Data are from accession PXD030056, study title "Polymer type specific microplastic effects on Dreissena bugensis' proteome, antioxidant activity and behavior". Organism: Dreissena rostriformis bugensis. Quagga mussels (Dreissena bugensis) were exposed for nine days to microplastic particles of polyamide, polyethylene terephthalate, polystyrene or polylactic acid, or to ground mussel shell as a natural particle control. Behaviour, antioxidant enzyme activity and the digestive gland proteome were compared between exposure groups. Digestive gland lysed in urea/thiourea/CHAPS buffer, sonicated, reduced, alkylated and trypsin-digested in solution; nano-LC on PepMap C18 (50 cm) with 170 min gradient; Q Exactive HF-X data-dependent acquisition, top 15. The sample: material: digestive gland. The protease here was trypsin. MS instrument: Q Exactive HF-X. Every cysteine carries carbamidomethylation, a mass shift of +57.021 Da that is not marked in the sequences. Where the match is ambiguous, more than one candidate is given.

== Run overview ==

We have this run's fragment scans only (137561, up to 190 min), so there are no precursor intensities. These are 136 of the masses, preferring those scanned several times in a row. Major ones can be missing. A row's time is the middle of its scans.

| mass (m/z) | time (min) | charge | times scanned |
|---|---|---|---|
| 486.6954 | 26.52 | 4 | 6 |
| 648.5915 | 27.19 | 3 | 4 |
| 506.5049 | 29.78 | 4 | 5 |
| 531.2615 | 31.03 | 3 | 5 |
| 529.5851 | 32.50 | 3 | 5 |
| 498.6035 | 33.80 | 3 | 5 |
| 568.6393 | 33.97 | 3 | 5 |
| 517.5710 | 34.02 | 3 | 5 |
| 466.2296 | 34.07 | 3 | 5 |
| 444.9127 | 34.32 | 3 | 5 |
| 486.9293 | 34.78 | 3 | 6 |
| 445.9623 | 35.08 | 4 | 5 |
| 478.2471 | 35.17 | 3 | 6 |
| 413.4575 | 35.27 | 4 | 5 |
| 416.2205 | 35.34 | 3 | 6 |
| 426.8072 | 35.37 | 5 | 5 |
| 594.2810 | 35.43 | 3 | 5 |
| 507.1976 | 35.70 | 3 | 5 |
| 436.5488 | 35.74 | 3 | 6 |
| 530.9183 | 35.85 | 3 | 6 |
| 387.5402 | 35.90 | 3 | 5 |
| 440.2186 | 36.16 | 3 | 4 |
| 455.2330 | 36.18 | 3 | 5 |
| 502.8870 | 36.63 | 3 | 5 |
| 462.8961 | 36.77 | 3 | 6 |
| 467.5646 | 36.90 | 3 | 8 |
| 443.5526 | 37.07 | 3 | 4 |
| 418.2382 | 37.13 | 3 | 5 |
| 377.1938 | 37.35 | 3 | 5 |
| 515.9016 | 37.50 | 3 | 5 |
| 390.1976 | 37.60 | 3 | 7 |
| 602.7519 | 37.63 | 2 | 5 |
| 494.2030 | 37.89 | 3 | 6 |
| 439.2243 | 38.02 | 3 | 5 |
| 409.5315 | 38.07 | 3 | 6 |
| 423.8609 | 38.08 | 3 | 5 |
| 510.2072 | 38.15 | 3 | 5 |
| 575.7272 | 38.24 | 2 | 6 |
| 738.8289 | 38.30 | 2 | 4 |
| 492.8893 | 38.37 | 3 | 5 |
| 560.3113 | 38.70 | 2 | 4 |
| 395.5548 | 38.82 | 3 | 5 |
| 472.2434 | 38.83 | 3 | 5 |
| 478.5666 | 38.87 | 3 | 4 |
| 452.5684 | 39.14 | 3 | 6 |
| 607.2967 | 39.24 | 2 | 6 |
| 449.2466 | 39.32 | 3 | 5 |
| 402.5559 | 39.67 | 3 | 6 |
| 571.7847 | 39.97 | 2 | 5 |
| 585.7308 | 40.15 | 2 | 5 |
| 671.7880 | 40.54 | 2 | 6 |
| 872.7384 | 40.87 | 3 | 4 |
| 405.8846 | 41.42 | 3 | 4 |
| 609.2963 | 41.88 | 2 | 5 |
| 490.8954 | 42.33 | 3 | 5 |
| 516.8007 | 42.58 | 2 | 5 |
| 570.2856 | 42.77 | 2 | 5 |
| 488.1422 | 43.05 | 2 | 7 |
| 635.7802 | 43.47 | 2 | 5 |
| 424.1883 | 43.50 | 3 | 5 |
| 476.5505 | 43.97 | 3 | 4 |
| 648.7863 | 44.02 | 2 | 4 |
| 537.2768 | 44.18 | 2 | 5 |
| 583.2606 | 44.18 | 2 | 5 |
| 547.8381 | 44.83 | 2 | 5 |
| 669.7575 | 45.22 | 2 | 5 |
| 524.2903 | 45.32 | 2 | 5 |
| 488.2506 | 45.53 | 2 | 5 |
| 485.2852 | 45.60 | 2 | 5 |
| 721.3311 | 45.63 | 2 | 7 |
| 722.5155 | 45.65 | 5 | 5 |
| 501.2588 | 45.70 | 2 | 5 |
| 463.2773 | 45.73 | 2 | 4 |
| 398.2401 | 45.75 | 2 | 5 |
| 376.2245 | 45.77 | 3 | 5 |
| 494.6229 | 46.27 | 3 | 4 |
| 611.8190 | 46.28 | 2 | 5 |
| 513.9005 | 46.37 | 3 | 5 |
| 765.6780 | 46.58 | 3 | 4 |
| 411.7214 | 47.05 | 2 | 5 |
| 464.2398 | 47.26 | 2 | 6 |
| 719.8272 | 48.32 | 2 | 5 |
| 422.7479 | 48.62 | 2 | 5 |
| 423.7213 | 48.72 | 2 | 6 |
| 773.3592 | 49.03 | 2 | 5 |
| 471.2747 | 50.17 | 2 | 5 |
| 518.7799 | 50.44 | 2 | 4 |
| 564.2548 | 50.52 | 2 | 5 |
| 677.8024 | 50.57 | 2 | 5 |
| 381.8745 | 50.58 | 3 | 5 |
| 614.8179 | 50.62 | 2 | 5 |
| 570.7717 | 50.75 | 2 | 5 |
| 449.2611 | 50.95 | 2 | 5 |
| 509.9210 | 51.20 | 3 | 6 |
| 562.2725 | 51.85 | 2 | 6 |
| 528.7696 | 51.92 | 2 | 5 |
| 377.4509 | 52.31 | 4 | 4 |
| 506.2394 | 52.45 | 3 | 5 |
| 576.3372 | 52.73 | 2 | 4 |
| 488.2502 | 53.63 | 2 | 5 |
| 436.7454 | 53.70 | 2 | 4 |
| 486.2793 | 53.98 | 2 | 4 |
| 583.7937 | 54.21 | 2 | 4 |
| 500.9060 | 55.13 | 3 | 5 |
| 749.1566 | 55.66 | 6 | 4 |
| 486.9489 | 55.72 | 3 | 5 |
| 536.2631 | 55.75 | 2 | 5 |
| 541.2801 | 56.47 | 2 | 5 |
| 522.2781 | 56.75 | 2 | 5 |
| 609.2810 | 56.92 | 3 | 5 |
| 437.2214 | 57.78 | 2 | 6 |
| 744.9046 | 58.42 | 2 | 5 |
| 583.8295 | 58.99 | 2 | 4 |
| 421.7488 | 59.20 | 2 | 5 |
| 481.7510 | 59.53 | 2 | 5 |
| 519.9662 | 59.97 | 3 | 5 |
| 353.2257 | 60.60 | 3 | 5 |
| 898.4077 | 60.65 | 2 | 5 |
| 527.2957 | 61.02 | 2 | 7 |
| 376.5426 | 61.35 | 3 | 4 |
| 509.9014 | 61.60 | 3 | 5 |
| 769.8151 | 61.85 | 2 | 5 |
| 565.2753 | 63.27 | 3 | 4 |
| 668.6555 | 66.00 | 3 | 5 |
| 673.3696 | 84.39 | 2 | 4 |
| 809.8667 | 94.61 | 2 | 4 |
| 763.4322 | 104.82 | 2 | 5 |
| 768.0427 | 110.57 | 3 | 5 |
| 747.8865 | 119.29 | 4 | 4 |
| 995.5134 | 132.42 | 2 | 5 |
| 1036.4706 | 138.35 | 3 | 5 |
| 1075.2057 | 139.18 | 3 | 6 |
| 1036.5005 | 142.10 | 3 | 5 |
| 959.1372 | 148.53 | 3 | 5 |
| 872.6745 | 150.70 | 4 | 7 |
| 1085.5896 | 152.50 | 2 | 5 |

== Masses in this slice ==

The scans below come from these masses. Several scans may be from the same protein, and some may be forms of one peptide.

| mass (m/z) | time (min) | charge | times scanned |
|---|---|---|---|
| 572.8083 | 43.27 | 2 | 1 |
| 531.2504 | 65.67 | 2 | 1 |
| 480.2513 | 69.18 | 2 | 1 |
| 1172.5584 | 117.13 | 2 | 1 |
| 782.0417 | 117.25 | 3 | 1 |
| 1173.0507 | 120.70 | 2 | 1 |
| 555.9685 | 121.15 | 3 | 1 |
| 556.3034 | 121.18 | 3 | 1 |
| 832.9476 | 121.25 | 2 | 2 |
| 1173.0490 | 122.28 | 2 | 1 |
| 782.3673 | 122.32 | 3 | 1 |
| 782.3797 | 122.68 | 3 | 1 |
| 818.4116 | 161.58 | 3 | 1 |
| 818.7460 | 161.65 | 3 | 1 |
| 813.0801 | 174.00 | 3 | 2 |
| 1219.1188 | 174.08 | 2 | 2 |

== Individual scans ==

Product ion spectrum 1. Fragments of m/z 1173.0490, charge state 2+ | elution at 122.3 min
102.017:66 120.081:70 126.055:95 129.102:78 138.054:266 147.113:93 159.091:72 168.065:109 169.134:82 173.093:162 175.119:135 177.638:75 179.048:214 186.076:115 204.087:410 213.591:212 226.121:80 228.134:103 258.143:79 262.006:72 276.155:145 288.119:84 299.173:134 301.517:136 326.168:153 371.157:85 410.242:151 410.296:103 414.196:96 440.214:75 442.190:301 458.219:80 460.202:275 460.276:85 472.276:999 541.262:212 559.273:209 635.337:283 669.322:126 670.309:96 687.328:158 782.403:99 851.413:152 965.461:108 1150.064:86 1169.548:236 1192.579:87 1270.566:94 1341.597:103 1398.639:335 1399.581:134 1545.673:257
Interpretation: TATDAVQIFGGN[Deamidated]GFNSEYPVEK, 0.95
Fragment annotation: 147.113 y1, 276.155 y2, 472.276 y4, 635.337 y5, 851.413 y7, 965.461 y8, 1169.548 y10, 1341.597 y12, 1545.673 y14, 173.093 b2, 460.202 b5, 559.273 b6, 687.328 b7, 129.102 y1-H2O, 258.143 y2-H2O, 371.157 b4-H2O, 442.190 b5-H2O, 541.262 b6-H2O, 669.322 b7-H2O, 670.309 b7-NH3, 782.403 b8-H2O, 228.134 VQ internal, 288.119 ATD internal, 299.173 AVQ internal, 414.196 DAVQ internal, 120.081 imm(F)

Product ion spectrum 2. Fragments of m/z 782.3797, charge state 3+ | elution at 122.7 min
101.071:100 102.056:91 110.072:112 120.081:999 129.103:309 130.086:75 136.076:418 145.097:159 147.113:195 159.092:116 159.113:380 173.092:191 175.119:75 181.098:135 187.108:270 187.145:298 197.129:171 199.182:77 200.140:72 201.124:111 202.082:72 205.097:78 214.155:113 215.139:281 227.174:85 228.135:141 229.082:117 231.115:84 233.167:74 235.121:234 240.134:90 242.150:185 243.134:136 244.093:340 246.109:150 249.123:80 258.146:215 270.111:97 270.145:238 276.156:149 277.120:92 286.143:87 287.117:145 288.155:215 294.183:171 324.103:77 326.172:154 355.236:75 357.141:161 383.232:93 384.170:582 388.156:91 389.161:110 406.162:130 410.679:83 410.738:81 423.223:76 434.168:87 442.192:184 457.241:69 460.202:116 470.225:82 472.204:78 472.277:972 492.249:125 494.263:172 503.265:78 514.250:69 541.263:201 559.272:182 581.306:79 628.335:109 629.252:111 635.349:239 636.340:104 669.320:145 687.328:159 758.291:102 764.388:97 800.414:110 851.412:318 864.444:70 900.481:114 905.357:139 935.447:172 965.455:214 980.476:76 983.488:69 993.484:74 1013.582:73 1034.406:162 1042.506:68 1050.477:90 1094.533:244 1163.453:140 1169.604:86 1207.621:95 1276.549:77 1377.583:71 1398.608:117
Interpretation: TATDAVQIFGGNGFNSEYPVEK via the M+1 peak, 0.55 / TATDAVQIFGGN[Deamidated]GFNSEYPVEK, 0.45
Fragment annotation (first sequence): 147.113 y1, 276.156 y2, 472.277 y4, 635.349 y5, 764.388 y6, 851.412 y7, 965.455 y8, 173.092 b2, 389.161 b4, 460.202 b5, 559.272 b6, 687.328 b7, 800.414 b8, 129.103 y1-H2O, 130.086 y1-NH3, 258.146 y2-H2O, 442.192 b5-H2O, 541.263 b6-H2O, 669.320 b7-H2O, 145.097 a2, 326.172 PVE internal, 101.071 imm(Q), 102.056 imm(E), 120.081 imm(F), 136.076 imm(Y)

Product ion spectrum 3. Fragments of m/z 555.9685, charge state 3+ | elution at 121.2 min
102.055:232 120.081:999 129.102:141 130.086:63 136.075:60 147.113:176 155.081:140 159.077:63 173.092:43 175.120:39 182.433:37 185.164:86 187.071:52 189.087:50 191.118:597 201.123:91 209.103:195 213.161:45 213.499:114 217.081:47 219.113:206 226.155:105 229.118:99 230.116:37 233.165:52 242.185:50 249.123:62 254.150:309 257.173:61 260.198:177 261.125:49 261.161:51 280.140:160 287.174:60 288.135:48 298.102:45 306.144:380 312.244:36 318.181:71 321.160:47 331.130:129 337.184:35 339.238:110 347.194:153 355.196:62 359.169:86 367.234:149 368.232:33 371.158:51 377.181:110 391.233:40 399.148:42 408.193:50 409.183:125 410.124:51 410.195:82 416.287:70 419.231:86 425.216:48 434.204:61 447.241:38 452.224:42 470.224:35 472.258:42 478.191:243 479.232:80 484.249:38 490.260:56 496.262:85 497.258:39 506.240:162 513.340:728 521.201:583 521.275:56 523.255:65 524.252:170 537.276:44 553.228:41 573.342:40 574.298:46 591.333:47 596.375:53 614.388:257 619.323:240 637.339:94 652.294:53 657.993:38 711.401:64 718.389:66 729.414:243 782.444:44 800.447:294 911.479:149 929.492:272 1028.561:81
Interpretation: AFTGFIVEADTPGVIK via the M+1 peak, 0.99
Fragment annotation: 147.113 y1, 260.198 y2, 416.287 y4, 513.340 y5, 257.173 y5 2+, 614.388 y6, 729.414 y7, 800.447 y8, 929.492 y9, 1028.561 y10, 219.113 b2, 377.181 b4, 524.252 b5, 637.339 b6, 129.102 y1-H2O, 130.086 y1-NH3, 242.185 y2-H2O, 596.375 y6-H2O, 711.401 y7-H2O, 782.444 y8-H2O, 911.479 y9-H2O, 359.169 b4-H2O, 506.240 b5-H2O, 619.323 b6-H2O, 718.389 b7-H2O, 191.118 a2, 155.081 PG internal, 159.077 TG internal, 185.164 IV-CO internal, 187.071 AD internal, 189.087 DT-CO internal, 201.123 VE-CO internal, 213.161 IV internal, 217.081 DT internal, 229.118 VE internal, 233.165 FI-CO internal, 249.123 FT internal, 254.150 PGV internal, 261.161 FI internal, 288.135 FTG-H2O internal, 306.144 FTG internal, 318.181 GFI internal, 355.196 TPGV internal, 367.234 PGVI internal, 371.158 DTPG internal, 419.231 TGFI internal, 102.055 imm(E), 120.081 imm(F)

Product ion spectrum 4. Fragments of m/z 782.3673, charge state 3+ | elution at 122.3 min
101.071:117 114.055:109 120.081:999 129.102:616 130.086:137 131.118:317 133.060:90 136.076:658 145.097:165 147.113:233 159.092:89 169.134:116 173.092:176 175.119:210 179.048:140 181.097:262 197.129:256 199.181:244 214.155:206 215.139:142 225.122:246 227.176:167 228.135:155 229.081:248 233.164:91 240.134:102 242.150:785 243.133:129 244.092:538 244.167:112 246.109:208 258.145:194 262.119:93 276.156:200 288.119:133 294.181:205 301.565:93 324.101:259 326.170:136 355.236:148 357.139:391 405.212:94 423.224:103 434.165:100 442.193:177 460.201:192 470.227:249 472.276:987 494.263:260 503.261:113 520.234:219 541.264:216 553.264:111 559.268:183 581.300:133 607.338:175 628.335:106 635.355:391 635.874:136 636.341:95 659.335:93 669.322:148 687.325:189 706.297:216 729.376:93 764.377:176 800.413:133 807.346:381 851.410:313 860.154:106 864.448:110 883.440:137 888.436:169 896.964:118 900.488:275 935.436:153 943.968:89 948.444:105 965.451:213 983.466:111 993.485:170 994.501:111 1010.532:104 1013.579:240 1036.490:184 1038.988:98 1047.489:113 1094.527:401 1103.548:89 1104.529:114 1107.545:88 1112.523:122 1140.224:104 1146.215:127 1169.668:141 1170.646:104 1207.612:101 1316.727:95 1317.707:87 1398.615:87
Same neutral mass as scan 1, in a different charge state and at about the same time. Shared peaks include that scan's b5, b6, b7, y1, y2, y4, y7 and y8.
Interpretation: TATDAVQIFGGN[Deamidated]GFNSEYPVEK, 0.90
Fragment annotation: 147.113 y1, 276.156 y2, 472.276 y4, 764.377 y6, 851.410 y7, 965.451 y8, 1112.523 y9, 1398.615 y13, 1036.490 y19 2+, 173.092 b2, 460.201 b5, 559.268 b6, 687.325 b7, 800.413 b8, 129.102 y1-H2O, 130.086 y1-NH3, 258.145 y2-H2O, 948.444 y8-NH3, 1094.527 y9-H2O, 442.193 b5-H2O, 541.264 b6-H2O, 669.322 b7-H2O, 145.097 a2, 659.335 a7, 262.119 FGG internal, 288.119 ATD internal, 326.170 PVE internal, 434.165 N[Deamidated]GFN internal, 101.071 imm(Q), 120.081 imm(F), 136.076 imm(Y)

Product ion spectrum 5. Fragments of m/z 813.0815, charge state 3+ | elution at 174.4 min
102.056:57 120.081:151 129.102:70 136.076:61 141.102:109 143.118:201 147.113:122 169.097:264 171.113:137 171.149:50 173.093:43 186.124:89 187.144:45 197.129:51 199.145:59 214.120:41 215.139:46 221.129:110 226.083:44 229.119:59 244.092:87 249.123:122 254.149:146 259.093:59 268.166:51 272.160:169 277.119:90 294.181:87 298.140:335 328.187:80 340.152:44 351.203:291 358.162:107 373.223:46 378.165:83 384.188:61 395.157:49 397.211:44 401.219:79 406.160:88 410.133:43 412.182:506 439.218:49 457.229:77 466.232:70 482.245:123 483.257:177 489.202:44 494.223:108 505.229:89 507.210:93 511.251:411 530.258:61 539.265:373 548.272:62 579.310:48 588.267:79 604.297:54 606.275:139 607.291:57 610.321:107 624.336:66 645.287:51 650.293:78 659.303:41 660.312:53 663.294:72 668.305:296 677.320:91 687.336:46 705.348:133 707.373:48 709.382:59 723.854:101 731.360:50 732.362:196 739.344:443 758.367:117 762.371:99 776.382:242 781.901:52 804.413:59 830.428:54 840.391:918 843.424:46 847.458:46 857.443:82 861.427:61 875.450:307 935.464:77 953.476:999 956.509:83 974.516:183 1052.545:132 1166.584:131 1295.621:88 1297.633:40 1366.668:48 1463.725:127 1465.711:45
Interpretation: GITFEEVVVPAENVLTAEGMGFK, 0.99
Fragment annotation: 147.113 y1, 294.181 y2, 351.203 y3, 482.245 y4, 539.265 y5, 668.305 y6, 739.344 y7, 840.391 y8, 953.476 y9, 1052.545 y10, 1166.584 y11, 1295.621 y12, 1366.668 y13, 1463.725 y14, 732.362 y14 2+, 781.901 y15 2+, 171.113 b2, 272.160 b3, 548.272 b5, 677.320 b6, 776.382 b7, 875.450 b8, 974.516 b9, 129.102 y1-H2O, 650.293 y6-H2O, 412.182 y8-NH3 2+, 935.464 y9-H2O, 723.854 y14-NH3 2+, 254.149 b3-H2O, 401.219 b4-H2O, 530.258 b5-H2O, 659.303 b6-H2O, 758.367 b7-H2O, 857.443 b8-H2O, 956.509 b9-H2O, 143.118 a2, 847.458 a8, 141.102 PA-CO internal, 169.097 PA internal, 171.149 VV-CO internal, 173.093 TA internal, 186.124 NV-CO internal, 187.144 IT-CO internal, 197.129 VP internal, 199.145 VV internal, 214.120 NV internal, 215.139 IT internal, 221.129 TF-CO internal, 226.083 EN-H2O internal, 229.119 EV internal, 244.092 EN internal, 249.123 TF internal, 259.093 EE internal, 268.166 VPA internal, 277.119 FE internal, 298.140 PAE internal, 328.187 EVV internal, 340.152 EEV-H2O internal, 358.162 EEV internal, 378.165 TFE internal, 397.211 VPAE internal, 406.160 FEE internal, 457.229 EEVV internal, 505.229 FEEV internal, 507.210 TFEE internal, 511.251 PAENV internal, 624.336 PAENVL internal, 102.056 imm(E), 120.081 imm(F)

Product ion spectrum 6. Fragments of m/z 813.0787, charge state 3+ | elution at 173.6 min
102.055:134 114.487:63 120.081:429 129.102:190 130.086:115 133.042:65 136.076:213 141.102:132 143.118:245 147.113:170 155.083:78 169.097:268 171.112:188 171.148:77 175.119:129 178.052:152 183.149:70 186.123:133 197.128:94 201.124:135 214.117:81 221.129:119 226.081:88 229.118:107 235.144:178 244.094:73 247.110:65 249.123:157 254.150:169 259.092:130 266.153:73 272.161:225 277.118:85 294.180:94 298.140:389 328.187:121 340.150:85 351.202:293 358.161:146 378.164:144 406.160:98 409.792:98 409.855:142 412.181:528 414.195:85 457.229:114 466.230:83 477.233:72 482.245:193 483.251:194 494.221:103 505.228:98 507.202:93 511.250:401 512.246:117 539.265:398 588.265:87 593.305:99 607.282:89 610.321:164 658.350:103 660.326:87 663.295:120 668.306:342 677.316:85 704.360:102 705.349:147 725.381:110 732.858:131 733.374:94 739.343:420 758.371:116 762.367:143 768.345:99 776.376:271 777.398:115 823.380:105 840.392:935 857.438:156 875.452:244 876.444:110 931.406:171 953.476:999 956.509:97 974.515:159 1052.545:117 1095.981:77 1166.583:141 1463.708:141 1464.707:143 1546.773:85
Same precursor as scan 5. Shared peaks include that scan's y5, y6, y7, y8, y9, y10, y11 and y14.
Interpretation: GITFEEVVVPAENVLTAEGMGFK, 0.99
Fragment annotation: 147.113 y1, 294.180 y2, 351.202 y3, 482.245 y4, 539.265 y5, 668.306 y6, 739.343 y7, 840.392 y8, 953.476 y9, 1052.545 y10, 1166.583 y11, 1463.708 y14, 171.112 b2, 272.161 b3, 677.316 b6, 776.376 b7, 875.452 b8, 974.515 b9, 129.102 y1-H2O, 130.086 y1-NH3, 412.181 y8-NH3 2+, 254.150 b3-H2O, 758.371 b7-H2O, 857.438 b8-H2O, 956.509 b9-H2O, 143.118 a2, 141.102 PA-CO internal, 169.097 PA internal, 186.123 NV-CO internal, 197.128 VP internal, 201.124 EV-CO internal, 214.117 NV internal, 221.129 TF-CO internal, 226.081 EN-H2O internal, 229.118 EV internal, 244.094 EN internal, 249.123 TF internal, 259.092 EE internal, 277.118 FE internal, 298.140 PAE internal, 328.187 EVV internal, 340.150 EEV-H2O internal, 358.161 EEV internal, 378.164 TFE internal, 406.160 FEE internal, 414.195 AENV internal, 457.229 EEVV internal, 505.228 FEEV internal, 511.250 PAENV internal, 102.055 imm(E), 120.081 imm(F), 1464.707 y14 13C

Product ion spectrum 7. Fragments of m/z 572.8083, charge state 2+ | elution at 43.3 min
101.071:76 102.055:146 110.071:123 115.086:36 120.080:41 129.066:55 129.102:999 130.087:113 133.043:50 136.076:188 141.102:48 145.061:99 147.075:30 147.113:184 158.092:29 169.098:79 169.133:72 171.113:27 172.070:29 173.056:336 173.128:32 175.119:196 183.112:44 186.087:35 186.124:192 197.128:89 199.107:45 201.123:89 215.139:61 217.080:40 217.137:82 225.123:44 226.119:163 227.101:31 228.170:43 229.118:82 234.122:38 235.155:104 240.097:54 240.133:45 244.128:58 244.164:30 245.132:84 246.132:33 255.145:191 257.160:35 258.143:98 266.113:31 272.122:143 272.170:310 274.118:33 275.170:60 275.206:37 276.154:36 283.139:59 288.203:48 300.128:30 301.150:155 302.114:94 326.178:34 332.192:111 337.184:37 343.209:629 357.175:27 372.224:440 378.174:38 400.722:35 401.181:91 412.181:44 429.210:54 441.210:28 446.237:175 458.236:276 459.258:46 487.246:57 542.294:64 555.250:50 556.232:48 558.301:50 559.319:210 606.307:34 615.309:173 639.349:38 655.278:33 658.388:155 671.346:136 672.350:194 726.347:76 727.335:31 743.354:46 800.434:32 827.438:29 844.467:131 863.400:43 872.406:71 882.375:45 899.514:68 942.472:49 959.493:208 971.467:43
Interpretation: GKDWVINGQK, 0.99
Fragment annotation: 147.113 y1, 275.170 y2, 332.192 y3, 446.237 y4, 559.319 y5, 658.388 y6, 844.467 y7, 959.493 y8, 186.124 b2, 301.150 b3, 129.102 y1-H2O, 130.087 y1-NH3, 257.160 y2-H2O, 258.143 y2-NH3, 429.210 y4-NH3, 542.294 y5-NH3, 827.438 y7-NH3, 942.472 y8-NH3, 169.098 b2-NH3, 283.139 b3-H2O, 300.128 NGQ internal, 401.181 DWV internal, 101.071 imm(Q)

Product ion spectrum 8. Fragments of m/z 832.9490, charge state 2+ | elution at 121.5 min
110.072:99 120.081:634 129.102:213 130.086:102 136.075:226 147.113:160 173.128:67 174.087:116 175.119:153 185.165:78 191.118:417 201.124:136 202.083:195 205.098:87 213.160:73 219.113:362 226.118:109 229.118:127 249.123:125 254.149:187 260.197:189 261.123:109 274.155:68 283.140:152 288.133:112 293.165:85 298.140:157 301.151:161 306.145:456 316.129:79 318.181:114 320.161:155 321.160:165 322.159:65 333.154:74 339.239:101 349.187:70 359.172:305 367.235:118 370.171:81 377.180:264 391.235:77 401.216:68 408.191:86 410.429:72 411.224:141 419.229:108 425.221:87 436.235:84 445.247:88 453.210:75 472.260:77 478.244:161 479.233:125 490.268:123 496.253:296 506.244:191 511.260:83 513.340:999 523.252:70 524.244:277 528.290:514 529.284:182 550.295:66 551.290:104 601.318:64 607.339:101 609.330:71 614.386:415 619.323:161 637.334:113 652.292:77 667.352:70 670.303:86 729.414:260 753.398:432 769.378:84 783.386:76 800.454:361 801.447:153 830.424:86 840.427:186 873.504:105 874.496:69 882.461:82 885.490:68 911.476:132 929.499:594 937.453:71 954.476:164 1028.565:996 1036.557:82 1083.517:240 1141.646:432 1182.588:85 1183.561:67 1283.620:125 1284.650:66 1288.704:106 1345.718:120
Interpretation: AFTGFIVEADTPGVIK, 0.99
Fragment annotation: 147.113 y1, 260.197 y2, 513.340 y5, 614.386 y6, 729.414 y7, 800.454 y8, 929.499 y9, 1028.565 y10, 1141.646 y11, 1288.704 y12, 219.113 b2, 320.161 b3, 377.180 b4, 524.244 b5, 637.334 b6, 129.102 y1-H2O, 130.086 y1-NH3, 911.476 y9-H2O, 359.172 b4-H2O, 506.244 b5-H2O, 619.323 b6-H2O, 191.118 a2, 349.187 a4, 496.253 a5, 185.165 IV-CO internal, 201.124 VE-CO internal, 205.098 GF internal, 213.160 IV internal, 229.118 VE internal, 249.123 FT internal, 254.149 PGV internal, 288.133 FTG-H2O internal, 306.145 FTG internal, 318.181 GFI internal, 367.235 PGVI internal, 419.229 TGFI internal, 453.210 FTGF internal, 120.081 imm(F)

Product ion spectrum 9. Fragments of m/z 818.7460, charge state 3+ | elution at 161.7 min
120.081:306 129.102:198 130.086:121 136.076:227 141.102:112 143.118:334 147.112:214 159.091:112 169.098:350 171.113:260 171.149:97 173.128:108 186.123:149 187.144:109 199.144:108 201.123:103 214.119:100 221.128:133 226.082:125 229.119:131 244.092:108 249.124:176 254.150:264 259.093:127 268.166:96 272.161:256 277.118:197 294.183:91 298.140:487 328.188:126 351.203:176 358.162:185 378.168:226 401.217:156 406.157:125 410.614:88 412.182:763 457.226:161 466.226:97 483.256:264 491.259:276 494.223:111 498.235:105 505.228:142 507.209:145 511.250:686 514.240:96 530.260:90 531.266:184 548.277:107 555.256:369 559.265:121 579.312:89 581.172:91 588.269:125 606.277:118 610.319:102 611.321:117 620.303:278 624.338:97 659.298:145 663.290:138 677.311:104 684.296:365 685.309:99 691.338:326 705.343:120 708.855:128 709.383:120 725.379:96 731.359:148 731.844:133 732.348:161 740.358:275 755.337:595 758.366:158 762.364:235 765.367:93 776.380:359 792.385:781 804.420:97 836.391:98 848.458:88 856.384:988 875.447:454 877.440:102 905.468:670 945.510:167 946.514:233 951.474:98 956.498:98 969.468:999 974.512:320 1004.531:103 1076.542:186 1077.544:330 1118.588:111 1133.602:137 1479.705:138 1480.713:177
Interpretation: GITFEEVVVPAENVLTAEGM[Oxidation]GFK via the M+1 peak, 0.99
Fragment annotation: 147.112 y1, 294.183 y2, 351.203 y3, 498.235 y4, 555.256 y5, 684.296 y6, 755.337 y7, 378.168 y7 2+, 856.384 y8, 969.468 y9, 1479.705 y14, 740.358 y14 2+, 171.113 b2, 272.161 b3, 548.277 b5, 677.311 b6, 776.380 b7, 875.447 b8, 974.512 b9, 129.102 y1-H2O, 130.086 y1-NH3, 491.259 y5-CH4SO, 620.303 y6-CH4SO, 691.338 y7-CH4SO, 792.385 y8-CH4SO, 905.468 y9-CH4SO, 1004.531 y10-CH4SO, 731.359 y14-H2O 2+, 731.844 y14-NH3 2+, 254.150 b3-H2O, 401.217 b4-H2O, 530.260 b5-H2O, 659.298 b6-H2O, 758.366 b7-H2O, 956.498 b9-H2O, 143.118 a2, 268.166 VPA internal, 298.140 PAE internal, 328.188 EVV internal, 358.162 EEV internal, 406.157 FEE internal, 412.182 PAEN internal, 457.226 EEVV internal, 505.228 FEEV internal, 507.209 TFEE internal, 511.250 PAENV internal, 120.081 imm(F), 531.266 b5-H2O 13C, 732.348 y14-NH3 2+ 13C, 1480.713 y14 13C

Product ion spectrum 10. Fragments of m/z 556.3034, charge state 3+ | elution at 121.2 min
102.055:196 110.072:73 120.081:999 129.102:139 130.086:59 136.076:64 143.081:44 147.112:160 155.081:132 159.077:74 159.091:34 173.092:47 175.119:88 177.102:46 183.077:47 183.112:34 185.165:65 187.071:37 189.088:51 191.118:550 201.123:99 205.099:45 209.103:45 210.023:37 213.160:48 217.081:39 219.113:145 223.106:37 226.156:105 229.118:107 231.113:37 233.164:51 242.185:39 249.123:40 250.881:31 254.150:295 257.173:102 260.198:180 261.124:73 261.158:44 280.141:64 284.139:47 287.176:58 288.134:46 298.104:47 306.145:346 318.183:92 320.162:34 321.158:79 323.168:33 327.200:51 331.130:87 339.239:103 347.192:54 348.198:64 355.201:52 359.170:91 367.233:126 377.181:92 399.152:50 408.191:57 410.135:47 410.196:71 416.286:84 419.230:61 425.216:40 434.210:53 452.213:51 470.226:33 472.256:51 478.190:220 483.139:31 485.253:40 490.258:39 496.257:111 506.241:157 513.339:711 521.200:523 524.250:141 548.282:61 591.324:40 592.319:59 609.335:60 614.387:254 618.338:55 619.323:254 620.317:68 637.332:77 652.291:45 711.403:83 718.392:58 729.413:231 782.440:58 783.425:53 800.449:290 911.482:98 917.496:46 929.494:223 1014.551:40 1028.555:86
Interpretation: AFTGFIVEADTPGVIK via the M+2 peak, 0.99
Fragment annotation: 147.112 y1, 260.198 y2, 416.286 y4, 513.339 y5, 257.173 y5 2+, 614.387 y6, 729.413 y7, 800.449 y8, 929.494 y9, 1028.555 y10, 219.113 b2, 320.162 b3, 377.181 b4, 524.250 b5, 637.332 b6, 129.102 y1-H2O, 130.086 y1-NH3, 242.185 y2-H2O, 711.403 y7-H2O, 782.440 y8-H2O, 783.425 y8-NH3, 911.482 y9-H2O, 359.170 b4-H2O, 506.241 b5-H2O, 619.323 b6-H2O, 718.392 b7-H2O, 191.118 a2, 496.257 a5, 609.335 a6, 155.081 PG internal, 159.077 TG internal, 185.165 IV-CO internal, 187.071 AD internal, 189.088 DT-CO internal, 201.123 VE-CO internal, 213.160 IV internal, 217.081 DT internal, 229.118 VE internal, 231.113 FT-H2O internal, 233.164 FI-CO internal, 249.123 FT internal, 254.150 PGV internal, 261.158 FI internal, 288.134 FTG-H2O internal, 306.145 FTG internal, 318.183 GFI internal, 367.233 PGVI internal, 419.230 TGFI internal, 102.055 imm(E), 120.081 imm(F)

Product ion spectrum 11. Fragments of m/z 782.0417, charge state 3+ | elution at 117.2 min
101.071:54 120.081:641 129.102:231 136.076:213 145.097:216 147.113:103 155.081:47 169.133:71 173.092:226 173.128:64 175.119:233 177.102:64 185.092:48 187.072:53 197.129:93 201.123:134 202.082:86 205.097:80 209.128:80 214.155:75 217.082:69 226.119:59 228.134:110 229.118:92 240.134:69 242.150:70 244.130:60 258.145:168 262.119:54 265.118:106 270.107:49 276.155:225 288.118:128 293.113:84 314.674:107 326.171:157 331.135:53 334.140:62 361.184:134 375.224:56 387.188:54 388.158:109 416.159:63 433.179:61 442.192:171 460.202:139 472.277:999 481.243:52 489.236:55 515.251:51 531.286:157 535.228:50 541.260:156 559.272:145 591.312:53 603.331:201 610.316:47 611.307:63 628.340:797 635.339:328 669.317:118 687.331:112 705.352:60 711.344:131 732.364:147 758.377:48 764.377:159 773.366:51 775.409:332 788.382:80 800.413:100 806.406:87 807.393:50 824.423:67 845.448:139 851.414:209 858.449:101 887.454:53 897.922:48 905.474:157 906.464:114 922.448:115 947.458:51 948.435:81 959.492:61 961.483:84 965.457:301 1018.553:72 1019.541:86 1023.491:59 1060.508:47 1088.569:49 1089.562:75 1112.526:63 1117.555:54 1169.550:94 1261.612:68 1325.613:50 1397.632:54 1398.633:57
Relative to scan 4, this peptide measures about 0.98 Da lighter. Recurring here: that scan's b8, y1, y2, y4, y6, y7, y8 and y9. Shifted by that mass: scan 4's y13 to 1397.632.
Interpretation: TATDAVQIFGGNGFNSEYPVEK, 0.98
Fragment annotation: 147.113 y1, 276.155 y2, 375.224 y3, 472.277 y4, 635.339 y5, 764.377 y6, 851.414 y7, 965.457 y8, 1112.526 y9, 1169.550 y10, 1397.632 y13, 173.092 b2, 460.202 b5, 559.272 b6, 687.331 b7, 800.413 b8, 129.102 y1-H2O, 258.145 y2-H2O, 948.435 y8-NH3, 155.081 b2-H2O, 442.192 b5-H2O, 541.260 b6-H2O, 669.317 b7-H2O, 145.097 a2, 169.133 PV-CO internal, 177.102 FG-CO internal, 187.072 DA internal, 197.129 PV internal, 201.123 VE-CO internal, 202.082 NS internal, 205.097 FG internal, 214.155 QI-CO internal, 217.082 TD internal, 228.134 VQ internal, 229.118 VE internal, 242.150 QI internal, 262.119 FN internal, 265.118 EY-CO internal, 270.107 ATD-H2O internal, 288.118 ATD internal, 293.113 EY internal, 326.171 PVE internal, 387.188 TDAV internal, 433.179 NGFN internal, 489.236 EYPV internal, 101.071 imm(Q), 120.081 imm(F), 136.076 imm(Y), 1398.633 y13 13C
Likely co-fragmented peptide: KDLYANTVLSGGTTM[Oxidation]FPGIADR (3+, m/z 781.73): 175.119 y1, 244.130 b2, 361.184 y3, 531.286 y5, 591.312 b5, 628.340 y6, 705.352 b6, 775.409 y7, 806.406 b7, 905.474 b8, 922.448 y8, 1018.553 b9, 1023.491 y9, 1325.613 y13

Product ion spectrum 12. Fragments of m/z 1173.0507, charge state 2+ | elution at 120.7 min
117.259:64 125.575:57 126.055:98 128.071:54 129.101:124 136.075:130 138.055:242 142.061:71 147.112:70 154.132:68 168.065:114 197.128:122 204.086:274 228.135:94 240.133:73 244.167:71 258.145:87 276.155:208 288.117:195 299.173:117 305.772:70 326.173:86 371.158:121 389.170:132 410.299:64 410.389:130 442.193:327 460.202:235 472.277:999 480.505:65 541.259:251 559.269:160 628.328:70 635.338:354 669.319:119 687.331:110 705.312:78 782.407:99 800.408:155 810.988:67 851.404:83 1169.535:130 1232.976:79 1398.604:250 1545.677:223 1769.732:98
The same precursor as scan 1, but 2 min earlier. Shared peaks include that scan's b7, y1, y2, y4, y5, y7, y10 and y14.
Interpretation: TATDAVQIFGGN[Deamidated]GFNSEYPVEK, 0.90
Fragment annotation: 147.112 y1, 276.155 y2, 472.277 y4, 635.338 y5, 851.404 y7, 1169.535 y10, 1398.604 y13, 1545.677 y14, 389.170 b4, 460.202 b5, 559.269 b6, 687.331 b7, 800.408 b8, 129.101 y1-H2O, 258.145 y2-H2O, 371.158 b4-H2O, 442.193 b5-H2O, 541.259 b6-H2O, 669.319 b7-H2O, 782.407 b8-H2O, 197.128 PV internal, 228.135 VQ internal, 288.117 ATD internal, 136.075 imm(Y)

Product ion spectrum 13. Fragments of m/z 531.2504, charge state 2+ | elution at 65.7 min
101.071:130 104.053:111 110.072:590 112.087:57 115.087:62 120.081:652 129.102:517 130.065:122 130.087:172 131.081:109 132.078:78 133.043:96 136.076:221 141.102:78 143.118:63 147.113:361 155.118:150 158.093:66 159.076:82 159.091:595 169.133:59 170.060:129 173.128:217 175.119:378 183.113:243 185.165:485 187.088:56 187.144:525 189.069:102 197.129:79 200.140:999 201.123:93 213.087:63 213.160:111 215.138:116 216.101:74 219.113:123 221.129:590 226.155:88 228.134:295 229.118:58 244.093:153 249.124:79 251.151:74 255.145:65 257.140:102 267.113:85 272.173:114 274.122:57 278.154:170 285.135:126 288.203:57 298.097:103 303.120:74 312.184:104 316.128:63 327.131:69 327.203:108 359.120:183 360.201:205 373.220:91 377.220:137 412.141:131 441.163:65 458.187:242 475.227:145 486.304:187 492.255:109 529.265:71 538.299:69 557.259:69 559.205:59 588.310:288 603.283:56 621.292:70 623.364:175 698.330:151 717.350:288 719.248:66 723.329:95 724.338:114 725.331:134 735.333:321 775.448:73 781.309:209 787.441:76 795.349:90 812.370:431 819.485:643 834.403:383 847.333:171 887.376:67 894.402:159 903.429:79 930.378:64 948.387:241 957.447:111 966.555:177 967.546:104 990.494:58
Interpretation: SAWEIDQGR, 0.90
Fragment annotation: 175.119 y1, 360.201 y3, 475.227 y4, 588.310 y5, 717.350 y6, 903.429 y7, 159.076 b2, 887.376 b8, 158.093 y1-NH3, 957.447 y8-NH3, 812.370 b7-H2O, 131.081 a2, 101.071 imm(Q), 112.087 imm(R-NH3), 159.091 imm(W)
Likely co-fragmented peptide: NLVNEDVMK (2+, m/z 531.27): 147.113 y1, 228.134 b2, 278.154 y2, 327.203 b3, 377.220 y3, 621.292 y5, 735.333 y6, 834.403 y7

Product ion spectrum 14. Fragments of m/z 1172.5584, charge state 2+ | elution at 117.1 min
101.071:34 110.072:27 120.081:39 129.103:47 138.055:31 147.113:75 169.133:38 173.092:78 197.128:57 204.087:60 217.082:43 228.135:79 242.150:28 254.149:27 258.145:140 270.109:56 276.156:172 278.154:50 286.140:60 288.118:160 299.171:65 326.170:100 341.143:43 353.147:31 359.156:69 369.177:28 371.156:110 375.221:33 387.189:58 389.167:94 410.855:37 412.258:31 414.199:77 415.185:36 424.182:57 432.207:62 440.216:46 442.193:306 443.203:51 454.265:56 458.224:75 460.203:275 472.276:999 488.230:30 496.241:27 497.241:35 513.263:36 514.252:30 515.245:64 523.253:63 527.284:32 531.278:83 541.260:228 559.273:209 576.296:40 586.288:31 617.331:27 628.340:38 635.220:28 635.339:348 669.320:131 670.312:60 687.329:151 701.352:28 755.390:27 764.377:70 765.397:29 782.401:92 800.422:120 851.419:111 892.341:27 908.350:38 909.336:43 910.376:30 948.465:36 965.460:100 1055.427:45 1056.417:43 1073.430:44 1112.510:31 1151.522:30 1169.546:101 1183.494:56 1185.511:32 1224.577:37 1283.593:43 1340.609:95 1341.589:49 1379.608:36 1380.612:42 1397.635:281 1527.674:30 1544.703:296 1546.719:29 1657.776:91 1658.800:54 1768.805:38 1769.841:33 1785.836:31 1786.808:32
Same neutral mass as scan 11, in a different charge state and at about the same time. Recurring here: that scan's y4, y5, y6, y7, y8, y9, y10 and y13.
Interpretation: TATDAVQIFGGNGFNSEYPVEK, 0.90 / TADTAVQIFGGNGFNSEYPVEK, 0.05
Fragment annotation (first sequence): 147.113 y1, 276.156 y2, 375.221 y3, 472.276 y4, 635.339 y5, 764.377 y6, 851.419 y7, 965.460 y8, 1112.510 y9, 1169.546 y10, 1283.593 y11, 1340.609 y12, 1397.635 y13, 1544.703 y14, 1657.776 y15, 1785.836 y16, 173.092 b2, 389.167 b4, 460.203 b5, 559.273 b6, 687.329 b7, 800.422 b8, 129.103 y1-H2O, 258.145 y2-H2O, 454.265 y4-H2O, 617.331 y5-H2O, 1151.522 y10-H2O, 1379.608 y13-H2O, 1380.612 y13-NH3, 1527.674 y14-NH3, 1768.805 y16-NH3, 371.156 b4-H2O, 442.193 b5-H2O, 541.260 b6-H2O, 669.320 b7-H2O, 670.312 b7-NH3, 782.401 b8-H2O, 432.207 a5, 531.278 a6, 169.133 PV-CO internal, 197.128 PV internal, 217.082 TD internal, 228.135 VQ internal, 242.150 QI internal, 270.109 ATD-H2O internal, 286.140 DAV internal, 288.118 ATD internal, 299.171 AVQ internal, 326.170 PVE internal, 359.156 ATDA internal, 387.189 TDAV internal, 412.258 AVQI internal, 414.199 DAVQ internal, 101.071 imm(Q), 120.081 imm(F)

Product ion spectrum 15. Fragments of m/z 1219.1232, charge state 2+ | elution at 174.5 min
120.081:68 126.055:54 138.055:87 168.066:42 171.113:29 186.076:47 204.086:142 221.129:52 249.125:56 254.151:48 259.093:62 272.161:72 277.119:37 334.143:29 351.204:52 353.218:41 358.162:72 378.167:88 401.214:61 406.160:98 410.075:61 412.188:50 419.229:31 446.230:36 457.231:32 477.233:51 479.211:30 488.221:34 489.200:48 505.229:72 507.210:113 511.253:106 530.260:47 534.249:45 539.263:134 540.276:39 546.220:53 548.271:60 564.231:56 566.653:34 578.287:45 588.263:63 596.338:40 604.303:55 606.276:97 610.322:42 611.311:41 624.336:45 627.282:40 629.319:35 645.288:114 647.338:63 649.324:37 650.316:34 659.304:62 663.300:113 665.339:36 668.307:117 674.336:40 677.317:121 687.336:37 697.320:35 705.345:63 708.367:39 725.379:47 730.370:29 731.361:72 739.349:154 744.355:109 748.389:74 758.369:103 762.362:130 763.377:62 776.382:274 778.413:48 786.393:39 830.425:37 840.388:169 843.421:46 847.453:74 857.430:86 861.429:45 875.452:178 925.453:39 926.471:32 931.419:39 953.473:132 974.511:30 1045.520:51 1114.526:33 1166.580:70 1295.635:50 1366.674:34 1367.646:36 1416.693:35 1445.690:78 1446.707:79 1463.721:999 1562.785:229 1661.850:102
Same neutral mass as scan 5, at another charge and at about the same time. Shared peaks include scan 5's y6, y7, y8, y9, y11, y12, y13 and y14.
Interpretation: GITFEEVVVPAENVLTAEGMGFK, 0.99
Fragment annotation: 351.204 y3, 539.263 y5, 668.307 y6, 739.349 y7, 840.388 y8, 953.473 y9, 1166.580 y11, 1295.635 y12, 1366.674 y13, 1463.721 y14, 1562.785 y15, 1661.850 y16, 171.113 b2, 272.161 b3, 419.229 b4, 548.271 b5, 677.317 b6, 776.382 b7, 875.452 b8, 974.511 b9, 1445.690 y14-H2O, 1446.707 y14-NH3, 254.151 b3-H2O, 401.214 b4-H2O, 530.260 b5-H2O, 659.304 b6-H2O, 758.369 b7-H2O, 857.430 b8-H2O, 649.324 a6, 748.389 a7, 847.453 a8, 221.129 TF-CO internal, 249.125 TF internal, 259.093 EE internal, 277.119 FE internal, 358.162 EEV internal, 378.167 TFE internal, 406.160 FEE internal, 457.231 EEVV internal, 505.229 FEEV internal, 507.210 TFEE internal, 511.253 PAENV internal, 624.336 PAENVL internal, 120.081 imm(F)

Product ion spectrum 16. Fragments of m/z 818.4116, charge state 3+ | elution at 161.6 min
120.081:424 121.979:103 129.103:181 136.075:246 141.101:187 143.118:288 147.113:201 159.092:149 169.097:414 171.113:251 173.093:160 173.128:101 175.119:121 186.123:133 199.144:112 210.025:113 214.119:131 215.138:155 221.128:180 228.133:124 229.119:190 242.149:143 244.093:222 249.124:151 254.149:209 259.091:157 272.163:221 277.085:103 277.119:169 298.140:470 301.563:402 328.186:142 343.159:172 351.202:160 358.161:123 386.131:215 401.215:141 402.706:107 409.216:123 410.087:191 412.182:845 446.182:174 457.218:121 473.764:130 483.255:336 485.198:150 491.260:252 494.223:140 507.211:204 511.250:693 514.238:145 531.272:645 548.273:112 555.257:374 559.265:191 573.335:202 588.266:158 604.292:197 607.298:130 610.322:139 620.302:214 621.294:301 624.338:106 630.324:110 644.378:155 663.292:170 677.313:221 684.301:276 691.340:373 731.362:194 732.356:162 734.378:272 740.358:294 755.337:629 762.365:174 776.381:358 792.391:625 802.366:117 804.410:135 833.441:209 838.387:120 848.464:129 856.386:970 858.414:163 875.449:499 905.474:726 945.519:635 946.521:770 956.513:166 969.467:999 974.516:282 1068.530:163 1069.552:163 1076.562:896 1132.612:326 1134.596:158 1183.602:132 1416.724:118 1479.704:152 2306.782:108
Against scan 15, this peptide measures about 15.98 Da heavier. Recurring here: scan 15's b2, b3, b5, b6, b7, b8, b9 and y3. Moved by the same mass: scan 15's y5 to 555.257, y6 to 684.301, y7 to 755.337, y8 to 856.386, y9 to 969.467.
Interpretation: GITFEEVVVPAENVLTAEGM[Oxidation]GFK, 0.99
Fragment annotation: 147.113 y1, 351.202 y3, 555.257 y5, 684.301 y6, 755.337 y7, 856.386 y8, 969.467 y9, 1068.530 y10, 1479.704 y14, 740.358 y14 2+, 171.113 b2, 272.163 b3, 548.273 b5, 677.313 b6, 776.381 b7, 875.449 b8, 974.516 b9, 129.103 y1-H2O, 491.260 y5-CH4SO, 620.302 y6-CH4SO, 691.340 y7-CH4SO, 792.391 y8-CH4SO, 905.474 y9-CH4SO, 731.362 y14-H2O 2+, 254.149 b3-H2O, 401.215 b4-H2O, 956.513 b9-H2O, 143.118 a2, 946.521 a9, 298.140 PAE internal, 328.186 EVV internal, 343.159 ENV internal, 358.161 EEV internal, 412.182 PAEN internal, 507.211 TFEE internal, 511.250 PAENV internal, 624.338 PAENVL internal, 120.081 imm(F)

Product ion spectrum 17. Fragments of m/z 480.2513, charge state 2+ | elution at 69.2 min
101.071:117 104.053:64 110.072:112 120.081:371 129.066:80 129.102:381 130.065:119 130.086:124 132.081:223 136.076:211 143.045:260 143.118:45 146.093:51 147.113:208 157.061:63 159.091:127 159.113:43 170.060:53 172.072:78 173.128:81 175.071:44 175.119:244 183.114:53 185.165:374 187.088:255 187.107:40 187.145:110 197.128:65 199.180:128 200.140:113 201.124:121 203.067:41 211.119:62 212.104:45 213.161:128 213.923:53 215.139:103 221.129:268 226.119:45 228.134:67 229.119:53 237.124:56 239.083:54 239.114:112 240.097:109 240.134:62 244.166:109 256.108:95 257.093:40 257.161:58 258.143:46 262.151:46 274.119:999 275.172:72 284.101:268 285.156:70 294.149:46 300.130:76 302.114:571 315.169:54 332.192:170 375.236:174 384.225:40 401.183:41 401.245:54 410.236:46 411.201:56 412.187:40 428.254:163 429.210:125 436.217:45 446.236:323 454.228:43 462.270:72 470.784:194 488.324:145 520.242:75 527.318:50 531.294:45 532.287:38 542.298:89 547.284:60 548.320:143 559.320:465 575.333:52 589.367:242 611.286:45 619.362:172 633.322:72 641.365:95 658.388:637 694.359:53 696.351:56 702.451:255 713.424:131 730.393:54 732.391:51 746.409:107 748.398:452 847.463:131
Against scan 7, this peptide measures about 185.11 Da lighter. The peaks in common include scan 7's y1, y2, y3, y4, y5 and y6.
Interpretation: DWVINGQK, 0.95
Fragment annotation: 147.113 y1, 275.172 y2, 332.192 y3, 446.236 y4, 559.320 y5, 658.388 y6, 302.114 b2, 401.183 b3, 129.102 y1-H2O, 130.086 y1-NH3, 257.161 y2-H2O, 258.143 y2-NH3, 315.169 y3-NH3, 429.210 y4-NH3, 542.298 y5-NH3, 641.365 y6-NH3, 284.101 b2-H2O, 611.286 b5-NH3, 274.119 a2, 285.156 ING internal, 300.130 NGQ internal, 384.225 VING internal, 101.071 imm(Q), 159.091 imm(W)

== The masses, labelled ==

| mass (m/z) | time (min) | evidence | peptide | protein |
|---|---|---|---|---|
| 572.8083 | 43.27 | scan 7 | GKDWVINGQK | Medium-chain specific acyl-CoA dehydrogenase, mitochondrial (A0A9D4IKW3) |
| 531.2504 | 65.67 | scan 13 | SAWEIDQGR | Medium-chain specific acyl-CoA dehydrogenase, mitochondrial (A0A9D4IKW3) |
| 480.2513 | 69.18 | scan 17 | DWVINGQK | Medium-chain specific acyl-CoA dehydrogenase, mitochondrial (A0A9D4IKW3) |
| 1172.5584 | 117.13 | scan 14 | TATDAVQIFGGNGFNSEYPVEK | Medium-chain specific acyl-CoA dehydrogenase, mitochondrial (A0A9D4IKW3) |
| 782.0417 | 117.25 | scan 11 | TATDAVQIFGGNGFNSEYPVEK | Medium-chain specific acyl-CoA dehydrogenase, mitochondrial (A0A9D4IKW3) |
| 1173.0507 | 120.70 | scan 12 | TATDAVQIFGGN[Deamidated]GFNSEYPVEK | Medium-chain specific acyl-CoA dehydrogenase, mitochondrial (A0A9D4IKW3) |
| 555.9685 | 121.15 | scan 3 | AFTGFIVEADTPGVIK via the M+1 peak | Medium-chain specific acyl-CoA dehydrogenase, mitochondrial (A0A9D4IKW3) |
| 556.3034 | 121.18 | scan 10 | AFTGFIVEADTPGVIK via the M+2 peak | Medium-chain specific acyl-CoA dehydrogenase, mitochondrial (A0A9D4IKW3) |
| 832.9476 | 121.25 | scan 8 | AFTGFIVEADTPGVIK | Medium-chain specific acyl-CoA dehydrogenase, mitochondrial (A0A9D4IKW3) |
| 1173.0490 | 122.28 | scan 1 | TATDAVQIFGGN[Deamidated]GFNSEYPVEK | Medium-chain specific acyl-CoA dehydrogenase, mitochondrial (A0A9D4IKW3) |
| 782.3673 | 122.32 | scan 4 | TATDAVQIFGGN[Deamidated]GFNSEYPVEK | Medium-chain specific acyl-CoA dehydrogenase, mitochondrial (A0A9D4IKW3) |
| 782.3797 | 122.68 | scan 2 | TATDAVQIFGGNGFNSEYPVEK via the M+1 peak (uncertain) | Medium-chain specific acyl-CoA dehydrogenase, mitochondrial (A0A9D4IKW3) |
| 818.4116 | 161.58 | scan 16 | GITFEEVVVPAENVLTAEGM[Oxidation]GFK | Medium-chain specific acyl-CoA dehydrogenase, mitochondrial (A0A9D4IKW3) |
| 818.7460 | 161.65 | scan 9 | GITFEEVVVPAENVLTAEGM[Oxidation]GFK via the M+1 peak | Medium-chain specific acyl-CoA dehydrogenase, mitochondrial (A0A9D4IKW3) |
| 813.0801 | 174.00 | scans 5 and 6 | GITFEEVVVPAENVLTAEGMGFK | Medium-chain specific acyl-CoA dehydrogenase, mitochondrial (A0A9D4IKW3) |
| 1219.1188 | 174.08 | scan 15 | GITFEEVVVPAENVLTAEGMGFK | Medium-chain specific acyl-CoA dehydrogenase, mitochondrial (A0A9D4IKW3) |

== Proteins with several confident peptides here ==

- Scans 1, 2, 3, 4, 5, 6, 7, 8, 9, 10, 11, 12, 13, 14, 15, 16 and 17: 6 peptides of Medium-chain specific acyl-CoA dehydrogenase, mitochondrial (DPMN_179568, A0A9D4IKW3, Dreissena polymorpha). These scans cover residues 182-191, 220-235, 251-273, 342-350 and 370-391 of its 423 residues.